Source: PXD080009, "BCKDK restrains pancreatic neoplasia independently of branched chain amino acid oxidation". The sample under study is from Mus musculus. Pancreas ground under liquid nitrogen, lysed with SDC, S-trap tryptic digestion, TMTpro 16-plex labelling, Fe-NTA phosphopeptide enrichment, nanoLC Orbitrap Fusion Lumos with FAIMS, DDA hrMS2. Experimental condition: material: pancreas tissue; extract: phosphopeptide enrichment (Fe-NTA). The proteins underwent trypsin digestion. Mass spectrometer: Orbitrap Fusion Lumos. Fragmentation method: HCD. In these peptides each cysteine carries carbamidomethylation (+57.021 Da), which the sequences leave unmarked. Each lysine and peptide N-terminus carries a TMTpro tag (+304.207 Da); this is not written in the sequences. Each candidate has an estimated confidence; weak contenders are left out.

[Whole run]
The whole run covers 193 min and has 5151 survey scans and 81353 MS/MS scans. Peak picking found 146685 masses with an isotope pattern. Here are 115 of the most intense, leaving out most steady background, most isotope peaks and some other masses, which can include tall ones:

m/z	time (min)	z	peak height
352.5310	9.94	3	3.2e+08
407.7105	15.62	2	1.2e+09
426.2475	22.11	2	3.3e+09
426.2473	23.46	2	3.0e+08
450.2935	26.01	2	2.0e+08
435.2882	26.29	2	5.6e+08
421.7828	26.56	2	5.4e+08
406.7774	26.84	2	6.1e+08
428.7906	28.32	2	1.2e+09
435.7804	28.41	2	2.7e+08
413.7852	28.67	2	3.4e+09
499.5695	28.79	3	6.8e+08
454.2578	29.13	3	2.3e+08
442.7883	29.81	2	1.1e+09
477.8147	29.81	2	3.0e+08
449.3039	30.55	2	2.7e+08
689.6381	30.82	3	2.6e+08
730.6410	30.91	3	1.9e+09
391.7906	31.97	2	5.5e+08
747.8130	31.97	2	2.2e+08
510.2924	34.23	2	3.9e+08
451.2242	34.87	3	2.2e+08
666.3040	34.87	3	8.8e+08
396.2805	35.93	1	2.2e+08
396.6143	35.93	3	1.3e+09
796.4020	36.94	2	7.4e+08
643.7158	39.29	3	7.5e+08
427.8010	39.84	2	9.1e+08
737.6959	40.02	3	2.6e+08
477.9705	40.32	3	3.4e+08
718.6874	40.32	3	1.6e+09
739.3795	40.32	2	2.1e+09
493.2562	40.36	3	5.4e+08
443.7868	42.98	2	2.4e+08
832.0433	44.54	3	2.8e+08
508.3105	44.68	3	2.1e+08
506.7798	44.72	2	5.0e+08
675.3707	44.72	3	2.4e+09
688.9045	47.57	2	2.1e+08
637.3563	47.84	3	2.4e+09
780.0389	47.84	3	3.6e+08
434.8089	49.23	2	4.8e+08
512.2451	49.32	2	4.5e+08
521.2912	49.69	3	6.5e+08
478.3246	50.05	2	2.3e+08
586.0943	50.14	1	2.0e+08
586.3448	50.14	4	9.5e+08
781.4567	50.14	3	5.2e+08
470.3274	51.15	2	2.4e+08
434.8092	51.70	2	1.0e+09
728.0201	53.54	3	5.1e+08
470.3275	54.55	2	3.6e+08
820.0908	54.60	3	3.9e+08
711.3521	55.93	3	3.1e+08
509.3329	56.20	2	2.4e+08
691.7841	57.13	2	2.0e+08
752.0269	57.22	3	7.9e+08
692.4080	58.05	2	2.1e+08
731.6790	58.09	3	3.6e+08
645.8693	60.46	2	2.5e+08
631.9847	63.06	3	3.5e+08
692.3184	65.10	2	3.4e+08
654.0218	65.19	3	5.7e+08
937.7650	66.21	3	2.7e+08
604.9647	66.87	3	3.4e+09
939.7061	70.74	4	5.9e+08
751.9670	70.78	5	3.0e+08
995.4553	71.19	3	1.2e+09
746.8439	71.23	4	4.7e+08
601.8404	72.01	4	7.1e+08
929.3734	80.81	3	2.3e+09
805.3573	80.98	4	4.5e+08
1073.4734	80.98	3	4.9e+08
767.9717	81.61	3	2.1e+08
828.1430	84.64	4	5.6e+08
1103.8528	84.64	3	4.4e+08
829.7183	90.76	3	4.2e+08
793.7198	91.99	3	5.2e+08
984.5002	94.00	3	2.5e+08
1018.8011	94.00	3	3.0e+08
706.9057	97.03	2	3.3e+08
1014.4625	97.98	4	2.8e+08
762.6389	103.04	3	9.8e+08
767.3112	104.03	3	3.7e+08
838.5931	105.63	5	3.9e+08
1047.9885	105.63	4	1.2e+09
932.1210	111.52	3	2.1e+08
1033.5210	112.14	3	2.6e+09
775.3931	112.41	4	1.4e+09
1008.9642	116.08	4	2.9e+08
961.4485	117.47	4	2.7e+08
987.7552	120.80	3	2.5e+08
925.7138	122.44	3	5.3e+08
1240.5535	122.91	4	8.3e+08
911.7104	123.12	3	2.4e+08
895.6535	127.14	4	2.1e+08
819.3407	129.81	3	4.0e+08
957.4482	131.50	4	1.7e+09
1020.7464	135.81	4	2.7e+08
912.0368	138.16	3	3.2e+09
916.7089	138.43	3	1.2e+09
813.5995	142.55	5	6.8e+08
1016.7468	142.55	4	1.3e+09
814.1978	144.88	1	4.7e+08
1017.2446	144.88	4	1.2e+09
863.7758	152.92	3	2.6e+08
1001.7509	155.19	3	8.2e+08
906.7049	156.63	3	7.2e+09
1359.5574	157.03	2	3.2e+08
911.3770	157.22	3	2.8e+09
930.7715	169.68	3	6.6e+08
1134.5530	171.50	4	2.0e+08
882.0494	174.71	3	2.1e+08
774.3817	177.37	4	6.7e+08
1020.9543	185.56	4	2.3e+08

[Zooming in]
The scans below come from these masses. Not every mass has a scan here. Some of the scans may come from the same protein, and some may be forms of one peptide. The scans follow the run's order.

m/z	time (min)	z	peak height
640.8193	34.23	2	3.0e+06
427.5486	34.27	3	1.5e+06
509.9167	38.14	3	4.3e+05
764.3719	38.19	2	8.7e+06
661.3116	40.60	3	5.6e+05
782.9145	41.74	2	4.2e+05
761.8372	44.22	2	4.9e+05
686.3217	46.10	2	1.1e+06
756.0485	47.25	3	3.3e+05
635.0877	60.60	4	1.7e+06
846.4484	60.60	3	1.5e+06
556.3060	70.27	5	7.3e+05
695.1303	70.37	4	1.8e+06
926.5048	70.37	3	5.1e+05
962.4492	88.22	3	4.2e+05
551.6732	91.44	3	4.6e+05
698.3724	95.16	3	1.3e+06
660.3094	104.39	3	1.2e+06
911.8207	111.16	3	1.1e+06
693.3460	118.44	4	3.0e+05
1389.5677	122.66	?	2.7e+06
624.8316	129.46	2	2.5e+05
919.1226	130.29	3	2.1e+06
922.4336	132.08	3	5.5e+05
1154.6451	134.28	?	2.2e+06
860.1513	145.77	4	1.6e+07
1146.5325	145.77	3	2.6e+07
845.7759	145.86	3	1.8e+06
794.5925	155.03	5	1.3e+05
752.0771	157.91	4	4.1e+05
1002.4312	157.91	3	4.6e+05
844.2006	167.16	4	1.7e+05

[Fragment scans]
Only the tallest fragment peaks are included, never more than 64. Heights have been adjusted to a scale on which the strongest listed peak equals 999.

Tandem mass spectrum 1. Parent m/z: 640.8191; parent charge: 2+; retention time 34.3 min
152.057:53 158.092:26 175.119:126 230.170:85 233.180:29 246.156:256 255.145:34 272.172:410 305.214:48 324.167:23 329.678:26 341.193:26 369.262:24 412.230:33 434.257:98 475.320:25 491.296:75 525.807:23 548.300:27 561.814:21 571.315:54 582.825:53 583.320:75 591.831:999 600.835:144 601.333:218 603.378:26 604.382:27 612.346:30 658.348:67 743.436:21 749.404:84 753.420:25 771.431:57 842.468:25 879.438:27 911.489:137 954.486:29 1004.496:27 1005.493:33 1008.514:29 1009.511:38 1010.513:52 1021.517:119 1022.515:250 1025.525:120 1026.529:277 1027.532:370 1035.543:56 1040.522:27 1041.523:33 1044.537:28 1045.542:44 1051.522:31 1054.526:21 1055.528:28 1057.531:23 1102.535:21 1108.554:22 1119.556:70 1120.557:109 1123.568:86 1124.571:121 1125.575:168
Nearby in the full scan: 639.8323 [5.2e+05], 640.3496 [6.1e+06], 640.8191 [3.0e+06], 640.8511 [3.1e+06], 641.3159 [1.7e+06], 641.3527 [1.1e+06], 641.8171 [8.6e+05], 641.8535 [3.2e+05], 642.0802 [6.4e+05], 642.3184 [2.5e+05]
Proposed sequence: EHSLAS[Phospho]PR 99%
Ion assignments:
- 591.831: prec-H3PO4²⁺
- 272.172: y2
- 911.489: b6-H3PO4
- 175.119: y1
- 434.257: b1
- 749.404: y7-H3PO4
- 658.348: b3
- 771.431: b4
- 571.315: b2
- 305.214: tag ion
- 255.145: y2-NH3
- 412.230: y4-H3PO4
- 612.346: y6-H3PO4
- 341.193: y3-H3PO4
- 158.092: y1-NH3
- 842.468: b5
- 753.420: b4-H2O
- 743.436: a4

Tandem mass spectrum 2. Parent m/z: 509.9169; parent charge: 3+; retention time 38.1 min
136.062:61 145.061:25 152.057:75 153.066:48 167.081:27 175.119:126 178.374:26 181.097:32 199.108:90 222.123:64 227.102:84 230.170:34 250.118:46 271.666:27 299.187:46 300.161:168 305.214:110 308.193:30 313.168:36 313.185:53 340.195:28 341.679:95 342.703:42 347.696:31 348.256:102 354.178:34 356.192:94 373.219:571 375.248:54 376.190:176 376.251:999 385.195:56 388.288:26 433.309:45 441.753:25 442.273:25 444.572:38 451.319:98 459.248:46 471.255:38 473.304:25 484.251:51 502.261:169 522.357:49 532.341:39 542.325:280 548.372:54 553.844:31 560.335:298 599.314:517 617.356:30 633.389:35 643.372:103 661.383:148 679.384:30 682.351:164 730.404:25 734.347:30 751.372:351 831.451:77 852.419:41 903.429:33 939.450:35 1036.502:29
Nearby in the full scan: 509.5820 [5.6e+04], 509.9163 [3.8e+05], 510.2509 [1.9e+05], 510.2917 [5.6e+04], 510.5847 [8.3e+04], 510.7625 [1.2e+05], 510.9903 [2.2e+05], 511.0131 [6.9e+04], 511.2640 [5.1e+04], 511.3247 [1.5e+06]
Proposed sequence: APSTST[Phospho]PEPTR 98%
Ion assignments:
- 376.251: b1
- 373.219: y3
- 599.314: y5
- 560.335: b3
- 542.325: b3-H2O
- 502.261: y4
- 300.161: y5²⁺
- 682.351: y6-H3PO4
- 661.383: b4
- 175.119: y1
- 305.214: tag ion
- 643.372: b4-H2O
- 348.256: a1
- 341.679: y6-H3PO4²⁺
- 356.192: y3-NH3
- 199.108: int. PT
- 227.102: int. PE
- 831.451: b6-H3PO4
- 385.195: y7-H3PO4²⁺
- 484.251: y4-H2O
- 532.341: a3
- 633.389: a4
- 181.097: int. PT-H2O
- 473.304: b2
- 730.404: b5-H2O

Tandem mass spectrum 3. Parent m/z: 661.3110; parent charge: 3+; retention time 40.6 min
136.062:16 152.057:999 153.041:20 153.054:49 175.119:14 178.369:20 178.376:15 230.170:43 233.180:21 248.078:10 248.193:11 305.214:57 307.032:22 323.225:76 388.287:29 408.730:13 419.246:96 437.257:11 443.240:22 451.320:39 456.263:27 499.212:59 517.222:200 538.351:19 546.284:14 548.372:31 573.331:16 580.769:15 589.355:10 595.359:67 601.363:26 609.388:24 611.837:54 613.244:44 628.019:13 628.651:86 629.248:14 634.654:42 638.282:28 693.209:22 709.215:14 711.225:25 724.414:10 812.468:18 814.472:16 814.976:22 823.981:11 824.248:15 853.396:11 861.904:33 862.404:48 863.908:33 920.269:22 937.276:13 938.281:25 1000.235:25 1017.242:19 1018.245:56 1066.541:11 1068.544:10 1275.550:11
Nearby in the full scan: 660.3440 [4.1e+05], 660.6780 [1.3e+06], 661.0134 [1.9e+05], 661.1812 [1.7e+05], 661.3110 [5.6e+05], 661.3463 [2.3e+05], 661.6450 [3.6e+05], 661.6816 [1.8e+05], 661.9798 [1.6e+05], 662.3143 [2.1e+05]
Proposed sequence: ERPES[Phospho]CDDASK 90%
Ion assignments:
- 628.651: prec-H3PO4³⁺
- 305.214: tag ion
- 451.320: y1
- 638.282: b8-H3PO4²⁺
- 609.388: y3
- 443.240: b5-H3PO4²⁺
- 538.351: y2
- 573.331: b2-NH3
- 580.769: b7-H3PO4²⁺
- 408.730: b4²⁺
- 1275.550: b8-H3PO4
- 724.414: y4

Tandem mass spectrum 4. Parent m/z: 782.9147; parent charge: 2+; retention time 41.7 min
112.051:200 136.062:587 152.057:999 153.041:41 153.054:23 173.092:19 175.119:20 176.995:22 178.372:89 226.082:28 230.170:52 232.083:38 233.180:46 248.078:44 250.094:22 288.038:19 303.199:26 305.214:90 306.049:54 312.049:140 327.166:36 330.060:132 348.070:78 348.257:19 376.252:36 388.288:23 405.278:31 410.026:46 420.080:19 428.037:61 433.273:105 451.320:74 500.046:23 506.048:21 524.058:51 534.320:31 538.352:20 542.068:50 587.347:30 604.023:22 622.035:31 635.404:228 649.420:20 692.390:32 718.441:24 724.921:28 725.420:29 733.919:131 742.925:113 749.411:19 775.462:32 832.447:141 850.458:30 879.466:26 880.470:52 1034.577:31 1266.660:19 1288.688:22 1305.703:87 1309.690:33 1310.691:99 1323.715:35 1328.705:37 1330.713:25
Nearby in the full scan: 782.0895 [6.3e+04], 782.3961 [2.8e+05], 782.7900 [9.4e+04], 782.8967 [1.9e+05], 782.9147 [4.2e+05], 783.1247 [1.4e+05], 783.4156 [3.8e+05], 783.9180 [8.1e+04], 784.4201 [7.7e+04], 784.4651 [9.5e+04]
Proposed sequence: QTGTGT[Phospho]PSK 99%
Ion assignments:
- 635.404: y3
- 832.447: b6-H3PO4
- 733.919: prec-H3PO4²⁺
- 433.273: b1
- 305.214: tag ion
- 451.320: y1
- 775.462: y5-H3PO4
- 692.390: b4
- 405.278: a1
- 534.320: b2
- 1034.577: y8-H3PO4
- 718.441: y4-H3PO4
- 538.352: y2
- 749.411: b5

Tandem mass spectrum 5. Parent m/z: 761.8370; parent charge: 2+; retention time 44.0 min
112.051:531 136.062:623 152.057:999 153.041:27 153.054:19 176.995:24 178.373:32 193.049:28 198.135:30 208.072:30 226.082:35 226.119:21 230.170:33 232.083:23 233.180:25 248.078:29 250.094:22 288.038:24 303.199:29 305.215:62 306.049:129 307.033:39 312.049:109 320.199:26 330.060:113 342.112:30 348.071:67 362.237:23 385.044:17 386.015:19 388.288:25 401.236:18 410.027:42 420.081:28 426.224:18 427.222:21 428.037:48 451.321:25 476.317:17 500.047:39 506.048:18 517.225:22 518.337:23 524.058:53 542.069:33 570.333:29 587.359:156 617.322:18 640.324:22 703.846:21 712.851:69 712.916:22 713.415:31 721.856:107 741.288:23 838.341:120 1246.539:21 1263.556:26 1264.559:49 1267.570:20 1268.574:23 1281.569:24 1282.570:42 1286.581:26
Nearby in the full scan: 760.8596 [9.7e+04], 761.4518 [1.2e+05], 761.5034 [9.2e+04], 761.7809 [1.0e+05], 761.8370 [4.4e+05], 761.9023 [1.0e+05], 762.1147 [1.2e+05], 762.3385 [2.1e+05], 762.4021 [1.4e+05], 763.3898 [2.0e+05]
Proposed sequence: GRS[Phospho]PPQSSCY 55%
Ion assignments:
- 587.359: b3-H3PO4
- 838.341: y7
- 712.851: prec-H3PO4²⁺
- 305.215: tag ion
- 342.112: y2
- 362.237: b1
- 518.337: b2
- 741.288: y6

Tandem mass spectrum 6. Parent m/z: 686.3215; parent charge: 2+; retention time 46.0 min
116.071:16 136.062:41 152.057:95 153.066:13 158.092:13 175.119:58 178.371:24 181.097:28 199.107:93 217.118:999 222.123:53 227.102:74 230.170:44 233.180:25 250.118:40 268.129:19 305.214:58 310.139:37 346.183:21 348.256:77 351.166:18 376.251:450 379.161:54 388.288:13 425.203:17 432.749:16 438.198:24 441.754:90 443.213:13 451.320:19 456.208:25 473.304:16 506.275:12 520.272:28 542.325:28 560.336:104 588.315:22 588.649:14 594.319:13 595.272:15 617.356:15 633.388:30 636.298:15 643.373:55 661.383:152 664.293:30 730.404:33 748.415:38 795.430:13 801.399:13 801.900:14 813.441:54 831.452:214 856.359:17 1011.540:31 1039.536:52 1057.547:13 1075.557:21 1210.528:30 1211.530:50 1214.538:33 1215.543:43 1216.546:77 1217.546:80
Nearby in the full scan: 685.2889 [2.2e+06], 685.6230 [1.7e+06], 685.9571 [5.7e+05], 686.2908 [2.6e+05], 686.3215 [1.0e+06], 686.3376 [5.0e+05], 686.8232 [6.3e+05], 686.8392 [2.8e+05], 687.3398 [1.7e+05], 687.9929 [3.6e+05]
Compared with scan 2, this peptide measures about 156.10 Da lighter. Recurring here: scan 2's b1, b2, b3 and b4. Shifted by that mass: that scan's y3 to 217.118 (y2 here), y5 to 443.213 (y4 here).
Proposed sequence: APSTST[Phospho]PEPT 98%
Ion assignments:
- 217.118: y2
- 376.251: b1
- 831.452: b6-H3PO4
- 661.383: b4
- 560.336: b3
- 199.107: y2-H2O
- 348.256: a1
- 227.102: int. PE
- 305.214: tag ion
- 643.373: b4-H2O
- 748.415: b5
- 730.404: b5-H2O
- 633.388: a4
- 542.325: b3-H2O
- 425.203: y4-H2O
- 473.304: b2
- 443.213: y4
- 1057.547: b8-H3PO4

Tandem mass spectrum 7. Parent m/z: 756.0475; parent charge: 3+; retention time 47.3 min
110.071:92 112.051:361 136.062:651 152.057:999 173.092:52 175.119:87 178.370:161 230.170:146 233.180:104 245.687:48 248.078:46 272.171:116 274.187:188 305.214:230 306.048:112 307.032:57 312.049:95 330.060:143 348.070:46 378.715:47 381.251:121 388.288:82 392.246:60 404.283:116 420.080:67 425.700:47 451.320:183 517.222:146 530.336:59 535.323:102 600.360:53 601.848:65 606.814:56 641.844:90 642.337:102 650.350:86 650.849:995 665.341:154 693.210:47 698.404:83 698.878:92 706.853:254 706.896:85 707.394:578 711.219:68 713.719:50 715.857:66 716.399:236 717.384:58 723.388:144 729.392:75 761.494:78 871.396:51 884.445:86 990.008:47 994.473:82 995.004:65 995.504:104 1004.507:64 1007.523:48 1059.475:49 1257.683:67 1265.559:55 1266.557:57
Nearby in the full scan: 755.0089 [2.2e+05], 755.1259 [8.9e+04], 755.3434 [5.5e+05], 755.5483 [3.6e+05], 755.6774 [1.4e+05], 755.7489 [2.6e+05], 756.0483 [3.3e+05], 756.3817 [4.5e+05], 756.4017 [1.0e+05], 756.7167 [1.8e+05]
Proposed sequence: STGDSQNLGSSS[Phospho]PGRK 60%; or STGDSQNLGS[Phospho]SSPGRK 15%; or STGDSQNLGSS[Phospho]SPGRK 10%
Localization is not certain.
Ion assignments under the best match:
- 305.214: tag ion
- 451.320: y1
- 665.341: b4
- 723.388: prec-H3PO4³⁺
- 381.251: y4²⁺
- 994.473: b7
- 761.494: y4
- 392.246: b1

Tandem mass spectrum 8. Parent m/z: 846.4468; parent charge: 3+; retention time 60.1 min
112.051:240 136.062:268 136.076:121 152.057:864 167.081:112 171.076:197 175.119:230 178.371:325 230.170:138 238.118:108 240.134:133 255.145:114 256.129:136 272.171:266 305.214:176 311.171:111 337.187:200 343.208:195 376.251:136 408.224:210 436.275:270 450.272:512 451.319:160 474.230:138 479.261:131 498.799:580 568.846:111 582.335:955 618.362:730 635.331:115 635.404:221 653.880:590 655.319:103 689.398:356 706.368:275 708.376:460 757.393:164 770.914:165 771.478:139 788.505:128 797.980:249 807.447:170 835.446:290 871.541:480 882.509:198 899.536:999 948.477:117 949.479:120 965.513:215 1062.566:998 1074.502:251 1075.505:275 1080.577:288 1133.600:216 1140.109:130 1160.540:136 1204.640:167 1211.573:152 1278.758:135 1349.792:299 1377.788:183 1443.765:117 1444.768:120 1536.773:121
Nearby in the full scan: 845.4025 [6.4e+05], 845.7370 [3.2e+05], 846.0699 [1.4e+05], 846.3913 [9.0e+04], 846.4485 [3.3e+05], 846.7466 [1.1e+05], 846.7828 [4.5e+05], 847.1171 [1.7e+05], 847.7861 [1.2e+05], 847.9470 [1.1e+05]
Proposed sequence: RAPAAQPPAAAAPSAVGS[Phospho]PAAAPR 99%
Ion assignments:
- 899.536: b6
- 582.335: y6
- 618.362: b10²⁺
- 653.880: b11²⁺
- 498.799: b7²⁺
- 450.272: b6²⁺
- 871.541: a6
- 708.376: y8-H3PO4
- 689.398: b12²⁺
- 1349.792: a12
- 272.171: y2
- 175.119: y1
- 965.513: y11-H3PO4
- 408.224: int. PPAAA
- 337.187: int. PPAA
- 882.509: b6-NH3
- 343.208: y3
- 1377.788: b12
- 305.214: tag ion
- 807.447: y9-H3PO4
- 1204.640: y14-H3PO4
- 770.914: y18-H3PO4²⁺
- 771.478: b5
- 1160.540: y12
- 256.129: int. APS
- 240.134: int. APA
- 479.261: int. PPAAAA
- 1444.768: y17-H3PO4+i
- 1443.765: y17-H3PO4
- 255.145: y2-NH3
- 311.171: int. APAA
- 238.118: int. APS-H2O

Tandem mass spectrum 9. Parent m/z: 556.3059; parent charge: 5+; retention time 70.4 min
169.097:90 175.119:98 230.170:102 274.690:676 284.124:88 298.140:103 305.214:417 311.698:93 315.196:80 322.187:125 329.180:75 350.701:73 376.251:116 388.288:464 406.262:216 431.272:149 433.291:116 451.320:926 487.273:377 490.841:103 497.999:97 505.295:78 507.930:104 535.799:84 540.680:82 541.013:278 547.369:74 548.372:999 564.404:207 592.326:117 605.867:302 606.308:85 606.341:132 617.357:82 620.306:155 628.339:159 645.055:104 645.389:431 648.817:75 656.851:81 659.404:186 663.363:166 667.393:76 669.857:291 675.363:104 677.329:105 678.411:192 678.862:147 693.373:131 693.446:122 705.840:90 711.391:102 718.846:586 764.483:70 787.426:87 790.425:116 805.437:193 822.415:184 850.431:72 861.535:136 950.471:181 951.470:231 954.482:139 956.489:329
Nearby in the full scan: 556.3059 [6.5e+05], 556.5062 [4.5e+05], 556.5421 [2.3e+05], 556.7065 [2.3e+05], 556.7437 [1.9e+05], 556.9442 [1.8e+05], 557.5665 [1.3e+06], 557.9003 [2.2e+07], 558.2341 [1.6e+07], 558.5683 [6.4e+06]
Proposed sequence: TADGRVS[Phospho]PAGGTLDDKPK 99%
Ion assignments:
- 548.372: y2
- 451.320: y1
- 274.690: y2²⁺
- 718.846: b12-H2O²⁺
- 645.389: int. DKP
- 305.214: tag ion
- 487.273: b7-H3PO4²⁺
- 605.867: y5²⁺
- 406.262: b1
- 663.363: int. DDK
- 628.339: b11-H3PO4²⁺
- 620.306: b9²⁺
- 678.862: b12-H3PO4²⁺
- 592.326: b3
- 677.329: b11²⁺
- 490.841: y3²⁺
- 169.097: int. PA
- 535.799: b8-H3PO4²⁺
- 329.180: int. GGTL
- 648.817: b10²⁺
- 850.431: b15-H3PO4²⁺

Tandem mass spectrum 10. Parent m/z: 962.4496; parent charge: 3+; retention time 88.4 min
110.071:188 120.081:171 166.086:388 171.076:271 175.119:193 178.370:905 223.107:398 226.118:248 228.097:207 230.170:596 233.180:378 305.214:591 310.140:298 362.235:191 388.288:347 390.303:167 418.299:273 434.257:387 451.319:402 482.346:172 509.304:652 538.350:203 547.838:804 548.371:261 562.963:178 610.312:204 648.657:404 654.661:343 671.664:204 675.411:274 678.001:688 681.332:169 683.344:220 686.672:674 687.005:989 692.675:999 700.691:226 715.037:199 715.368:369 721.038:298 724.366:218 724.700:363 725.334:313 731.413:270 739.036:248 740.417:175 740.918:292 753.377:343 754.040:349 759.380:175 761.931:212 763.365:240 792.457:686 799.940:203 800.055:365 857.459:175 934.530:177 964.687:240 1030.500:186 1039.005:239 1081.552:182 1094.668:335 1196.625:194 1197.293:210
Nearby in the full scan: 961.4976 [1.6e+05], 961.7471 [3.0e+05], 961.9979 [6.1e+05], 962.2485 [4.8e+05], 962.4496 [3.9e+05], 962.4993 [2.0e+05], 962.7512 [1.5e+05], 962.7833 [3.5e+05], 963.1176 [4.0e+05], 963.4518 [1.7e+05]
Proposed sequence: EIKDS[Phospho]TSQHDDDNISTTSGF 30%; or EIKDSTS[Phospho]QHDDDNISTTSGF 30%; or EIKDST[Phospho]SQHDDDNISTTSGF 15%
Localization is not certain.
Ion assignments under the best match:
- 547.838: b4²⁺
- 305.214: tag ion
- 223.107: y2
- 166.086: y1
- 434.257: b1
- 1094.668: b4
- 310.140: y3
- 740.918: b8-H3PO4²⁺+i
- 110.071: immonium H
- 740.417: b8-H3PO4²⁺
- 120.081: immonium F

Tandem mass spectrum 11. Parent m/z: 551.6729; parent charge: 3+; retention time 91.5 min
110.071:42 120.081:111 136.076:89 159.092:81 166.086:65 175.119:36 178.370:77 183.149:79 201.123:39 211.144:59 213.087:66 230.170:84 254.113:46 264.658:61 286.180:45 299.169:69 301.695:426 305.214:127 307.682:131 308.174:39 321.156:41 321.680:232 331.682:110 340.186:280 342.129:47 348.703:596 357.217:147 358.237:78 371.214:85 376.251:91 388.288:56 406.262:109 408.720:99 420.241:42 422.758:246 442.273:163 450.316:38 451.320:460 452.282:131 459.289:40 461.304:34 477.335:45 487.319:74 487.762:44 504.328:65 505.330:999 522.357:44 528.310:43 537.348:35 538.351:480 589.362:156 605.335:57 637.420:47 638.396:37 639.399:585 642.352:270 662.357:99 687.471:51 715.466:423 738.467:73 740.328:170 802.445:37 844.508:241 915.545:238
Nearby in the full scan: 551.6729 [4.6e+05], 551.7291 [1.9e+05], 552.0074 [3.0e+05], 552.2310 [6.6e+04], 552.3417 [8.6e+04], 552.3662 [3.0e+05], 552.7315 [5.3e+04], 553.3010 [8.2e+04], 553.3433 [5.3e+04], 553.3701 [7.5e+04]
Proposed sequence: TVPIEAVTSK 99%
Ion assignments:
- 505.330: b2
- 639.399: y3
- 538.351: y2
- 451.320: y1
- 715.466: b4
- 340.186: int. PIE
- 844.508: b5
- 915.545: b6
- 305.214: tag ion
- 406.262: b1
- 183.149: int. PI-CO
- 487.319: b2-H2O
- 738.467: y4
- 211.144: int. PI
- 687.471: a4
- 477.335: a2
- 201.123: int. VT

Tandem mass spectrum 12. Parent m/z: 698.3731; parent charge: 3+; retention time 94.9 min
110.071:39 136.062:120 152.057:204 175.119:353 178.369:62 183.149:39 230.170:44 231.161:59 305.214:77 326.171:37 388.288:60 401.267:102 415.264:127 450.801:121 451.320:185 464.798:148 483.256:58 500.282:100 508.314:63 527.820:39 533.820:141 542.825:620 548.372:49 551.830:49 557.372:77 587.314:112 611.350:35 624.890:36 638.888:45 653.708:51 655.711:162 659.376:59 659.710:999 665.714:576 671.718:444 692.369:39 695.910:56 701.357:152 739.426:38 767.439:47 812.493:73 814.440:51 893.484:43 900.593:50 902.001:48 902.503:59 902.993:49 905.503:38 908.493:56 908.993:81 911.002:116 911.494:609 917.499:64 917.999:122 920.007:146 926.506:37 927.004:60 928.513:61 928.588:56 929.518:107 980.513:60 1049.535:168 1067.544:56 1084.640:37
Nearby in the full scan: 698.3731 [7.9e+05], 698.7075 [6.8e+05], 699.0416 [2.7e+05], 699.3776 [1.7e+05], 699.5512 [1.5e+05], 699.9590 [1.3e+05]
Proposed sequence: RIPSAVSS[Phospho]PLNSPLDR 99%
Ion assignments:
- 542.825: b8-H3PO4²⁺
- 911.494: y8
- 665.714: prec-H3PO4³⁺
- 175.119: y1
- 701.357: y6
- 464.798: b6²⁺
- 415.264: b5²⁺
- 587.314: y5
- 500.282: y4
- 557.372: b2-NH3
- 305.214: tag ion
- 812.493: b5-NH3
- 508.314: b7²⁺
- 980.513: y9-H3PO4
- 231.161: b1²⁺
- 483.256: y4-NH3
- 928.588: b6
- 1067.544: y10-H3PO4
- 814.440: y7
- 900.593: a6
- 893.484: y8-H2O
- 692.369: prec-H2O³⁺
- 1084.640: b8-H3PO4
- 326.171: int. PLD

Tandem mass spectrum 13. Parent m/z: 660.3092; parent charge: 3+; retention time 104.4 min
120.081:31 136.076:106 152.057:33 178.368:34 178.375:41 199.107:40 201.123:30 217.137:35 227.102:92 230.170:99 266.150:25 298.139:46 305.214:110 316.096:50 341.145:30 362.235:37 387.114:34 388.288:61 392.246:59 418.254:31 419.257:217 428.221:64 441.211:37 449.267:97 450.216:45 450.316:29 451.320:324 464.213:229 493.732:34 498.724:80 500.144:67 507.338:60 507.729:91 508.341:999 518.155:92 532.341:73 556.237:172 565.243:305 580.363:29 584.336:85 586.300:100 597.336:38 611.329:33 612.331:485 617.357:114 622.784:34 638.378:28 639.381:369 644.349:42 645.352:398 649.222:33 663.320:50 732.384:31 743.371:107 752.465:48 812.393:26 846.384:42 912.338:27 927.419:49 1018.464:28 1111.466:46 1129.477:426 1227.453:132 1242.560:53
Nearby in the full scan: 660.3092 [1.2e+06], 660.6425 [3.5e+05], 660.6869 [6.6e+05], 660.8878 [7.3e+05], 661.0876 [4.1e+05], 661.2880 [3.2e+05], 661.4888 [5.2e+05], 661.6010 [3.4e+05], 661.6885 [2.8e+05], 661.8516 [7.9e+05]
Proposed sequence: SGYMS[Phospho]DSDLMGK 98%
Ion assignments:
- 508.341: y2
- 612.331: b3
- 1129.477: b8-H3PO4
- 639.381: y3
- 451.320: y1
- 1227.453: b8
- 305.214: tag ion
- 743.371: b4
- 136.076: immonium Y
- 449.267: b2
- 584.336: a3
- 392.246: b1
- 1242.560: b9-H3PO4
- 927.419: b6-H3PO4
- 752.465: y4
- 812.393: b5-H3PO4

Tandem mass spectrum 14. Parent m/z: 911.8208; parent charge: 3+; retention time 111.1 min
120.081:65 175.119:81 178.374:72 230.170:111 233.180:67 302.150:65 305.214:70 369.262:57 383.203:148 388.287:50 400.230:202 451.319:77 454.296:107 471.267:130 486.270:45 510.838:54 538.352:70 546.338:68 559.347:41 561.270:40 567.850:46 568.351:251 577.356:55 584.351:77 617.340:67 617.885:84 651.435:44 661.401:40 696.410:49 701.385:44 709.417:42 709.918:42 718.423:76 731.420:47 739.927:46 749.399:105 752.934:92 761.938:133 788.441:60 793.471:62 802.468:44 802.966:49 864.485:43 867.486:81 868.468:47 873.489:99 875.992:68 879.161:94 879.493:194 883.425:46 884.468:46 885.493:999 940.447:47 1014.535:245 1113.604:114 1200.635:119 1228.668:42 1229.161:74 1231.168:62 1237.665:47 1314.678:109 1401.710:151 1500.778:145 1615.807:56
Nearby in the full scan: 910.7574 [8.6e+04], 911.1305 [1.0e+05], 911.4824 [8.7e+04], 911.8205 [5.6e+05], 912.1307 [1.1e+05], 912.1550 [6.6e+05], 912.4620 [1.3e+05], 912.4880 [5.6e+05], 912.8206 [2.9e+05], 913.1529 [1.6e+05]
Proposed sequence: KTS[Phospho]LDVSNSVEPGFLAPGAR 70%; or KT[Phospho]SLDVSNSVEPGFLAPGAR 25%
Localization is not certain.
Ion assignments under the best match:
- 885.493: y9
- 568.351: b5-H3PO4²⁺
- 1014.535: y10
- 400.230: y4
- 879.493: prec-H3PO4³⁺+i
- 1401.710: y14
- 383.203: y4-NH3
- 1500.778: y15
- 761.938: b9-H3PO4²⁺
- 471.267: y5
- 1200.635: y12
- 1113.604: y11
- 1314.678: y13
- 454.296: b3-H3PO4²⁺
- 879.161: prec-H3PO4³⁺
- 617.885: b6-H3PO4²⁺
- 175.119: y1
- 584.351: y6
- 718.423: b8-H3PO4²⁺
- 305.214: tag ion
- 875.992: b11-H3PO4²⁺
- 617.340: b5²⁺
- 120.081: immonium F
- 302.150: int. PGF
- 788.441: y8
- 369.262: b1²⁺
- 1615.807: y16
- 510.838: b4-H3PO4²⁺
- 731.420: y7
- 868.468: y9-NH3
- 486.270: int. PGFLA
- 701.385: b7-H2O²⁺
- 661.401: b7-H3PO4²⁺

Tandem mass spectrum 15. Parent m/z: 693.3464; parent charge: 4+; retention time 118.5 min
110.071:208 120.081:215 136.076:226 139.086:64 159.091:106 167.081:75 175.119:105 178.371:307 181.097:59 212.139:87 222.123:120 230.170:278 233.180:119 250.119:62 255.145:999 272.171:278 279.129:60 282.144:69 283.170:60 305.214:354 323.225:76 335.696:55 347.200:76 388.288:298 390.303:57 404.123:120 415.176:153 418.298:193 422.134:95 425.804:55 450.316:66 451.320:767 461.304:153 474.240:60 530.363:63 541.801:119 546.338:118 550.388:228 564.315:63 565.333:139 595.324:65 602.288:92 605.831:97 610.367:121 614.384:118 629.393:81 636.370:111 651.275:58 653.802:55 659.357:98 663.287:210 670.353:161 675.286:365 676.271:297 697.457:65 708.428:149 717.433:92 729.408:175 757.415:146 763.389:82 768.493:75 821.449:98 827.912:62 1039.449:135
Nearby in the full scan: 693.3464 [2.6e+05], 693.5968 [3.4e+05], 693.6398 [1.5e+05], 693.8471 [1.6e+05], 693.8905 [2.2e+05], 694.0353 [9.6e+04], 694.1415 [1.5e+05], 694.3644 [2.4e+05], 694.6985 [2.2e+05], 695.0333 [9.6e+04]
Proposed sequence: LM[Oxidation]AGQEDSNGCINYEAFVK 90%
Ion assignments:
- 451.320: y1
- 305.214: tag ion
- 550.388: y2
- 136.076: immonium Y
- 120.081: immonium F
- 418.298: b1
- 565.333: b2
- 636.370: b3
- 821.449: b5
- 629.393: b4-CH4SO
- 768.493: y4
- 697.457: y3
- 390.303: a1

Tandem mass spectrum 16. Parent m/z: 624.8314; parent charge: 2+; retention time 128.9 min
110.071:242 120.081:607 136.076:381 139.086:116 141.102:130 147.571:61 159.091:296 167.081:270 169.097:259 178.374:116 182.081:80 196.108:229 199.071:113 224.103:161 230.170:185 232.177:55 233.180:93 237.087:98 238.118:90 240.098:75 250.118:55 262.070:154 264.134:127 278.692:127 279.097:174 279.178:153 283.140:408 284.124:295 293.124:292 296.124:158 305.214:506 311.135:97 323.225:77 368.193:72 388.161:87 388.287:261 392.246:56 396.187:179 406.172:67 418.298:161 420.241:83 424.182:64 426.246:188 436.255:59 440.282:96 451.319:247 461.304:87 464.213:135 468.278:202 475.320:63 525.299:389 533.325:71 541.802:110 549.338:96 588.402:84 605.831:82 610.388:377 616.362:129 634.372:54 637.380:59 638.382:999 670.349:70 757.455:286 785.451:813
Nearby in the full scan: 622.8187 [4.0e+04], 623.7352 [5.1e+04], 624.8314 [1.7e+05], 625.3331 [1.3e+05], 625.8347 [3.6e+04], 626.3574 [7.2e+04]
Proposed sequence: YGLFPANY 98%
Ion assignments:
- 638.382: b3
- 785.451: b4
- 120.081: immonium F
- 305.214: tag ion
- 283.140: int. PAN
- 525.299: b2
- 136.076: immonium Y
- 610.388: a3
- 757.455: a4
- 468.278: b1
- 279.097: y2-NH3
- 296.124: y2
- 464.213: y4
- 440.282: a1
- 182.081: y1

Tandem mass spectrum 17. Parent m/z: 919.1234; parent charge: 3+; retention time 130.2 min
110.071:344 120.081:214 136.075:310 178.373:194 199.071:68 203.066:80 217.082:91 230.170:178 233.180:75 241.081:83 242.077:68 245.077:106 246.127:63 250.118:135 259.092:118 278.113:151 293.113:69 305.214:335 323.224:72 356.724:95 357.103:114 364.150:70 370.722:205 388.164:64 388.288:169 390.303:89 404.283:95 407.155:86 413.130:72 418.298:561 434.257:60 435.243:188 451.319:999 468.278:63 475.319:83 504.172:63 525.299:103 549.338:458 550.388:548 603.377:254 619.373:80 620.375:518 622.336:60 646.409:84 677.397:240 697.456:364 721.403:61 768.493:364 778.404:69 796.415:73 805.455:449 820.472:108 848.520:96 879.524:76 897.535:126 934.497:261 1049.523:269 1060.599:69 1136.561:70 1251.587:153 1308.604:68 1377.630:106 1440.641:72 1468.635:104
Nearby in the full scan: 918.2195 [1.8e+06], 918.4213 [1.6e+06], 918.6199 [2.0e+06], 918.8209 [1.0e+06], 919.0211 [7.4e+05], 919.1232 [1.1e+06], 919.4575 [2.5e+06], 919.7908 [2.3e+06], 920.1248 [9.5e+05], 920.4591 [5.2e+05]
Against scan 15, this peptide measures about 15.01 Da lighter. Shared peaks include scan 15's b1, y1, y2, y3 and y4.
Proposed sequence: LMAGQEDSN[Deamidated]GCINYEAFVK 99%
Ion assignments:
- 451.319: y1
- 418.298: b1
- 550.388: y2
- 620.375: b3
- 549.338: b2
- 805.455: b5
- 697.456: y3
- 768.493: y4
- 305.214: tag ion
- 136.075: immonium Y
- 1049.523: b7
- 934.497: b6
- 677.397: b4
- 120.081: immonium F
- 1251.587: b9
- 278.113: int. NY
- 250.118: int. NY-CO
- 897.535: y5
- 245.077: int. ED
- 1468.635: b11
- 217.082: int. ED-CO
- 390.303: a1
- 407.155: int. NYE
- 203.066: int. DS
- 879.524: y5-H2O
- 1440.641: a11
- 364.150: int. YEA
- 1136.561: b8
- 1060.599: y6
- 293.113: int. YE
- 1308.604: b10
- 388.164: int. CIN

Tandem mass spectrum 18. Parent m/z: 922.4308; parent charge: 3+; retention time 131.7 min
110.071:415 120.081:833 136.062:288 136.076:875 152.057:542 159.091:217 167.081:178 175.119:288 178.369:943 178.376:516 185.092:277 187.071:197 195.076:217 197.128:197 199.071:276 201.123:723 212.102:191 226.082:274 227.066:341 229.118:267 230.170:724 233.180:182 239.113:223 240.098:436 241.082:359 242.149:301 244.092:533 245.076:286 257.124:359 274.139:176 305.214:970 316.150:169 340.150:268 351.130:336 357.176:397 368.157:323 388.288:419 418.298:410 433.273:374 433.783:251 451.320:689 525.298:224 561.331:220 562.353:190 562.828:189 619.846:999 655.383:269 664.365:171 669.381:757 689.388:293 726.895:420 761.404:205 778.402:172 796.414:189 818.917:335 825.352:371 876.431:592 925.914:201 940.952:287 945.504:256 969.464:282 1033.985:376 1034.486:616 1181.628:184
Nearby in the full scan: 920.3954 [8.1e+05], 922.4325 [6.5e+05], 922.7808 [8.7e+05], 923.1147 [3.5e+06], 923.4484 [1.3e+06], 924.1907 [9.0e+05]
Proposed sequence: KEEENVDS[Phospho]DDEGELQDLL 98%
Ion assignments:
- 619.846: b5²⁺
- 305.214: tag ion
- 669.381: b6²⁺
- 1034.486: b13-H3PO4²⁺+i
- 876.431: b10-H3PO4²⁺
- 726.895: b7²⁺
- 1033.985: b13-H3PO4²⁺
- 818.917: b9-H3PO4²⁺
- 940.952: b11-H3PO4²⁺
- 969.464: b12-H3PO4²⁺
- 433.783: b2²⁺
- 761.404: b8-H3PO4²⁺
- 562.828: b4²⁺

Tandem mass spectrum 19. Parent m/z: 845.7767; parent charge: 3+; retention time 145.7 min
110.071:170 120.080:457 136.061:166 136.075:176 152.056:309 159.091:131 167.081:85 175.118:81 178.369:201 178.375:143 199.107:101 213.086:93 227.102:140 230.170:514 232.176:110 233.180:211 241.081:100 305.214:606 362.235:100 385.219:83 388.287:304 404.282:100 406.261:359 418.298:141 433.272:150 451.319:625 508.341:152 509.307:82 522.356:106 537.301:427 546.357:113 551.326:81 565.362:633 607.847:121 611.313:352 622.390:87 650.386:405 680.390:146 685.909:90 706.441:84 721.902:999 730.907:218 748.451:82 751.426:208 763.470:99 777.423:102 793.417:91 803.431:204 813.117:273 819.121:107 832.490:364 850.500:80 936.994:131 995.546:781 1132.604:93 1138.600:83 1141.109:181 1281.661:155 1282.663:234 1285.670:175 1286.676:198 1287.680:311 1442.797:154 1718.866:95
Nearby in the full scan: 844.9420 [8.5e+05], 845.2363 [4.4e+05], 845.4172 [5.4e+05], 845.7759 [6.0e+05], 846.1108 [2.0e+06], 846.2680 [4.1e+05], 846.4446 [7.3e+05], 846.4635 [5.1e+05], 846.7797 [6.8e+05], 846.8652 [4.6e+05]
Proposed sequence: TMIIS[Phospho]PERLDPFADGGK 99%
Ion assignments:
- 721.902: b10-H3PO4²⁺
- 995.546: y7
- 565.362: y3
- 451.319: y1
- 305.214: tag ion
- 120.080: immonium F
- 537.301: b2
- 650.386: b3
- 832.490: b5-H3PO4
- 406.261: b1
- 611.313: int. PERLD
- 813.117: prec-H3PO4³⁺
- 751.426: y5
- 803.431: y12²⁺
- 1442.797: b10-H3PO4
- 508.341: y2
- 680.390: y4
- 227.102: int. PE
- 936.994: b14-H3PO4²⁺
- 607.847: b8-H3PO4²⁺
- 199.107: int. PE-CO
- 763.470: b4
- 213.086: int. DP
- 622.390: a3
- 385.219: int. RLD
- 509.307: a2

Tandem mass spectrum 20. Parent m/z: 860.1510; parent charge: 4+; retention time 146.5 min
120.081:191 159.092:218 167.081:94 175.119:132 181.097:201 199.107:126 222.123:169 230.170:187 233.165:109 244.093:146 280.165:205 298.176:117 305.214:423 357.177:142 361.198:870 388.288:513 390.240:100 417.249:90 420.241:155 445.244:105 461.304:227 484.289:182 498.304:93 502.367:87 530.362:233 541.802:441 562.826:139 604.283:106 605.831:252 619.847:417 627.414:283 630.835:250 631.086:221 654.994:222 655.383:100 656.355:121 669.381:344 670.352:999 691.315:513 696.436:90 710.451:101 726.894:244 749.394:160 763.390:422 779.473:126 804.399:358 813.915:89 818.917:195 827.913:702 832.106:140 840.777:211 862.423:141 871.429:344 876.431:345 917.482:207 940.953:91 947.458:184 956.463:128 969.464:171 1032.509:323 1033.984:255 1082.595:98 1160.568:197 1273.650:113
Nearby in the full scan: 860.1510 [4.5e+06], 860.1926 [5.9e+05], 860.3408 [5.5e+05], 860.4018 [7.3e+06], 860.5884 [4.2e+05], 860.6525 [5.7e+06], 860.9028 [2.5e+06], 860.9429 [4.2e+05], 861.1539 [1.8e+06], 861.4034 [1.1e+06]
Compared with scan 18, this peptide measures about 672.30 Da heavier. Shared peaks include that scan's b4²⁺, b5²⁺, b6²⁺ and b7²⁺.
Proposed sequence: KEEENVDS[Phospho]DDEGELQDLLSQDWR 99%
Ion assignments:
- 361.198: y2
- 691.315: y5
- 305.214: tag ion
- 619.847: b5²⁺
- 804.399: y6
- 876.431: b10-H3PO4²⁺
- 669.381: b6²⁺
- 1032.509: y8
- 1033.984: b13-H3PO4²⁺
- 726.894: b7²⁺
- 159.092: immonium W
- 917.482: y7
- 1160.568: y9
- 818.917: b9-H3PO4²⁺
- 969.464: b12-H3PO4²⁺
- 357.177: int. LQD
- 562.826: b4²⁺
- 175.119: y1
- 1273.650: y10
- 604.283: y4
- 498.304: b3²⁺
- 940.953: b11-H3PO4²⁺

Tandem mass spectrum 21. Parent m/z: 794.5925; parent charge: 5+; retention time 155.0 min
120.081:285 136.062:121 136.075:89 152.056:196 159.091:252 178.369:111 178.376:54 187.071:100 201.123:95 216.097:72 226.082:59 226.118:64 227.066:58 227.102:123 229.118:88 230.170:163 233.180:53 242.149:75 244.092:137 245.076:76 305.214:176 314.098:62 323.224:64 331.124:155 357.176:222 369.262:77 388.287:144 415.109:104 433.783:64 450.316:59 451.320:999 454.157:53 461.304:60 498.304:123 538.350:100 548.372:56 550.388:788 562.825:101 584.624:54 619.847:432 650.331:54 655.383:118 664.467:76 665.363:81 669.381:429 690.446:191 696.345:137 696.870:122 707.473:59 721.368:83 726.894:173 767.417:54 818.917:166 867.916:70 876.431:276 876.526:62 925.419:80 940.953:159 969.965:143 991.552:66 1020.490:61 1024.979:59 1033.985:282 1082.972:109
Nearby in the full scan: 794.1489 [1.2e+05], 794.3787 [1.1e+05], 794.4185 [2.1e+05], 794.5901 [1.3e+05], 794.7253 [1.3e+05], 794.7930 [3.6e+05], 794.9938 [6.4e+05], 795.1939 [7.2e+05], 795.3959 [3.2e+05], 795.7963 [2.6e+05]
Against scan 20, this peptide measures about 531.35 Da heavier. Shared peaks include that scan's b3²⁺, b4²⁺, b5²⁺, b6²⁺ and b7²⁺.
Proposed sequence: KEEENVDS[Phospho]DDEGELQDLLSQDWRVK 90%
Ion assignments:
- 451.320: y1
- 550.388: y2
- 619.847: b5²⁺
- 669.381: b6²⁺
- 1033.985: b13-H3PO4²⁺
- 876.431: b10-H3PO4²⁺
- 159.091: immonium W
- 357.176: int. LQD
- 305.214: tag ion
- 726.894: b7²⁺
- 818.917: b9-H3PO4²⁺
- 940.953: b11-H3PO4²⁺
- 331.124: int. SQD
- 244.092: int. EN
- 498.304: b3²⁺
- 1082.972: b13²⁺
- 562.825: b4²⁺
- 187.071: int. EG
- 201.123: int. LS
- 229.118: int. DL
- 925.419: b10²⁺
- 369.262: b1²⁺
- 245.076: int. DE
- 242.149: int. LQ
- 216.097: int. SQ
- 433.783: b2²⁺
- 226.082: int. EN-H2O
- 227.066: int. DE-H2O

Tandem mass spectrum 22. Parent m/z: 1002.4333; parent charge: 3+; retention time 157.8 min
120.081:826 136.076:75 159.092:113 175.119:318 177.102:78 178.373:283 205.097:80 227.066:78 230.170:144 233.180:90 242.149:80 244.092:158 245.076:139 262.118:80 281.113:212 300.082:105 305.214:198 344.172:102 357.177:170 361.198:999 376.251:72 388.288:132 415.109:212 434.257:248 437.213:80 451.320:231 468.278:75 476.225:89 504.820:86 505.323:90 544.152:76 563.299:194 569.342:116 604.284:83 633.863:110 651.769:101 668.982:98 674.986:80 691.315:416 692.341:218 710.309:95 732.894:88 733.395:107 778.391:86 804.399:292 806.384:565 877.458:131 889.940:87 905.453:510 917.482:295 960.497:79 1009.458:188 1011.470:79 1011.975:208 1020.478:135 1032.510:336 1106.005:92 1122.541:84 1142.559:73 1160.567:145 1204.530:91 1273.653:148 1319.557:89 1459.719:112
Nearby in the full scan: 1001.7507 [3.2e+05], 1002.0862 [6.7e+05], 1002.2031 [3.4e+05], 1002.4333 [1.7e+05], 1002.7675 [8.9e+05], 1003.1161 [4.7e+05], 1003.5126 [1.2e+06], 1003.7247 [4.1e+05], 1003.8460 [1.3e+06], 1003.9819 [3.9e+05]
Against scan 20, the neutral mass is about 432.30 Da lighter. The peaks in common include scan 20's y2, y4, y5, y6, y7, y8, y9 and y10.
Proposed sequence: EEENVDS[Phospho]DDEGELQDLLSQDWR 99%
Ion assignments:
- 361.198: y2
- 806.384: b4
- 905.453: b5
- 691.315: y5
- 1032.510: y8
- 175.119: y1
- 917.482: y7
- 804.399: y6
- 434.257: b1
- 692.341: b3
- 305.214: tag ion
- 563.299: b2
- 357.177: int. LQD
- 244.092: int. EN
- 1273.653: y10
- 1160.567: y9
- 245.076: int. DE
- 1020.478: b6
- 877.458: a5
- 159.092: immonium W
- 1459.719: y12
- 344.172: y2-NH3
- 1204.530: b8-H3PO4
- 476.225: y3
- 1319.557: b9-H3PO4
- 778.391: a4
- 604.284: y4
- 242.149: int. LQ
- 227.066: int. DE-H2O
- 1142.559: y9-H2O

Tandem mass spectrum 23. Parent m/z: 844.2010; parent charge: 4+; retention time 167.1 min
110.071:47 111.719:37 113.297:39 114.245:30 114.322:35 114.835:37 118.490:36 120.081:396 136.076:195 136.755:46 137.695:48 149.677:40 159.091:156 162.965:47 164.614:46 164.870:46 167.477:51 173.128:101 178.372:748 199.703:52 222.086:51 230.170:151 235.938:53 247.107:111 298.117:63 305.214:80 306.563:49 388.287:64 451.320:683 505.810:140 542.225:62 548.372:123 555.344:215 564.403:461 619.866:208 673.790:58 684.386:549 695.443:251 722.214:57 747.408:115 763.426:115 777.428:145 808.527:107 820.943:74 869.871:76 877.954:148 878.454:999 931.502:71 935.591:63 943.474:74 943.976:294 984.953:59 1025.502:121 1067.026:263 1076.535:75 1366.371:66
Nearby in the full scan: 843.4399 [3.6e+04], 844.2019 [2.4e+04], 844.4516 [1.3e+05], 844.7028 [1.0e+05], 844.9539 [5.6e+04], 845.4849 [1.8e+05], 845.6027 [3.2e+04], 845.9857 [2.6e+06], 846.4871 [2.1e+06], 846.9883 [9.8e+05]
Proposed sequence: GKSEVEEWSDMYTVTSQLMLK 99%
Ion assignments:
- 878.454: b10²⁺
- 451.320: y1
- 684.386: b7²⁺
- 564.403: y2
- 943.976: b11²⁺
- 1067.026: b13-H2O²⁺
- 695.443: y3
- 555.344: b5²⁺
- 619.866: b6²⁺
- 136.076: immonium Y
- 159.091: immonium W
- 777.428: b8²⁺
- 505.810: b4²⁺
- 1025.502: b12²⁺
- 808.527: y4
- 305.214: tag ion
- 820.943: b9²⁺

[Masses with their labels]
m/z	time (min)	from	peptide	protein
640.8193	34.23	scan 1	EHSLAS[Phospho]PR	Znf830
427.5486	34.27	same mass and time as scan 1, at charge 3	EHSLAS[Phospho]PR	Znf830
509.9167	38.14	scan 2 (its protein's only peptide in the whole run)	APSTST[Phospho]PEPTR	Enah (rests on one peptide)
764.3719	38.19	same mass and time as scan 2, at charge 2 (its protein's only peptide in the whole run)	APSTST[Phospho]PEPTR	Enah (rests on one peptide)
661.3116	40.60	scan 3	ERPES[Phospho]CDDASK	Nav1
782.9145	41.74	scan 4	QTGTGT[Phospho]PSK	Nup153
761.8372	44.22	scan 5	GRS[Phospho]PPQSSCY (uncertain)	Nav1, if the peptide is right
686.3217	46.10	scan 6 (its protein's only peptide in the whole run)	APSTST[Phospho]PEPT	Enah (rests on one peptide)
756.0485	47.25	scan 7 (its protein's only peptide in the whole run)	STGDSQNLGSSS[Phospho]PGRK (site uncertain)	Gas7 (rests on one peptide)
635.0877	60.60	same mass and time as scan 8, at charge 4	RAPAAQPPAAAAPSAVGS[Phospho]PAAAPR	Chchd2
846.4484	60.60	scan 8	RAPAAQPPAAAAPSAVGS[Phospho]PAAAPR	Chchd2
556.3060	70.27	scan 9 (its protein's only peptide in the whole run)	TADGRVS[Phospho]PAGGTLDDKPK	Bbx (rests on one peptide)
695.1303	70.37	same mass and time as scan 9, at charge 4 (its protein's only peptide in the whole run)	TADGRVS[Phospho]PAGGTLDDKPK	Bbx (rests on one peptide)
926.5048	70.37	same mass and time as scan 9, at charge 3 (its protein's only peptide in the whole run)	TADGRVS[Phospho]PAGGTLDDKPK	Bbx (rests on one peptide)
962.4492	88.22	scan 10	EIKDS[Phospho]TSQHDDDNISTTSGF (only a guess)	Nup153, if the peptide is right
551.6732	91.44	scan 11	TVPIEAVTSK	Cttn
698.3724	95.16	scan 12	RIPSAVSS[Phospho]PLNSPLDR	Nup153
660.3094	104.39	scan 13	SGYMS[Phospho]DSDLMGK	Nav1
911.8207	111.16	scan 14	KTS[Phospho]LDVSNSVEPGFLAPGAR (site uncertain)	Nav1
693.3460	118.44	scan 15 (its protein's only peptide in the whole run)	LM[Oxidation]AGQEDSNGCINYEAFVK	Myl3 (rests on one peptide)
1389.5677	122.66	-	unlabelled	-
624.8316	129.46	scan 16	YGLFPANY	Cttn
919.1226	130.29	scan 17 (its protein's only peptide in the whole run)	LMAGQEDSN[Deamidated]GCINYEAFVK	Myl3 (rests on one peptide)
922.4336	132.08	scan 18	KEEENVDS[Phospho]DDEGELQDLL	Znf830
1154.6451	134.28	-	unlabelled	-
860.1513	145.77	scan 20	KEEENVDS[Phospho]DDEGELQDLLSQDWR	Znf830
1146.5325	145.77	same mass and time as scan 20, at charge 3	KEEENVDS[Phospho]DDEGELQDLLSQDWR	Znf830
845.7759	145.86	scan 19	TMIIS[Phospho]PERLDPFADGGK	Sf3b1
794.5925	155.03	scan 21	KEEENVDS[Phospho]DDEGELQDLLSQDWRVK	Znf830
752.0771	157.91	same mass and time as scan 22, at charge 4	EEENVDS[Phospho]DDEGELQDLLSQDWR	Znf830
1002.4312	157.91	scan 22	EEENVDS[Phospho]DDEGELQDLLSQDWR	Znf830
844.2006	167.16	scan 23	GKSEVEEWSDMYTVTSQLMLK	Cadm1

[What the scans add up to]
- Scans 1, 18, 20, 21 and 22: 5 peptides of Zinc finger protein 830 (Znf830, Q8R1N0). These scans cover residues 182-189 and 335-359 of its 363 residues.
- Scans 2 and 6: 2 peptides of Protein enabled homolog (Enah, Q03173). These scans cover residues 716-726 of its 802 residues.
- Scans 3, 13 and 14: 3 peptides of Neuron navigator 1 (Nav1, A0A589P973). These scans cover residues 673-684, 789-799 and 932-951 of its 2098 residues. Scan 5 may belong here too.
- Scans 4 and 12: 2 peptides of Nuclear pore complex protein Nup153 (Nup153, E9Q3G8). These scans cover residues 328-343 and 690-698 of its 1462 residues. Scan 10 may belong here too.
- Scans 11 and 16: 2 peptides of Src substrate cortactin (Cttn, Q60598). These scans cover residues 337-346 and 534-541 of its 546 residues.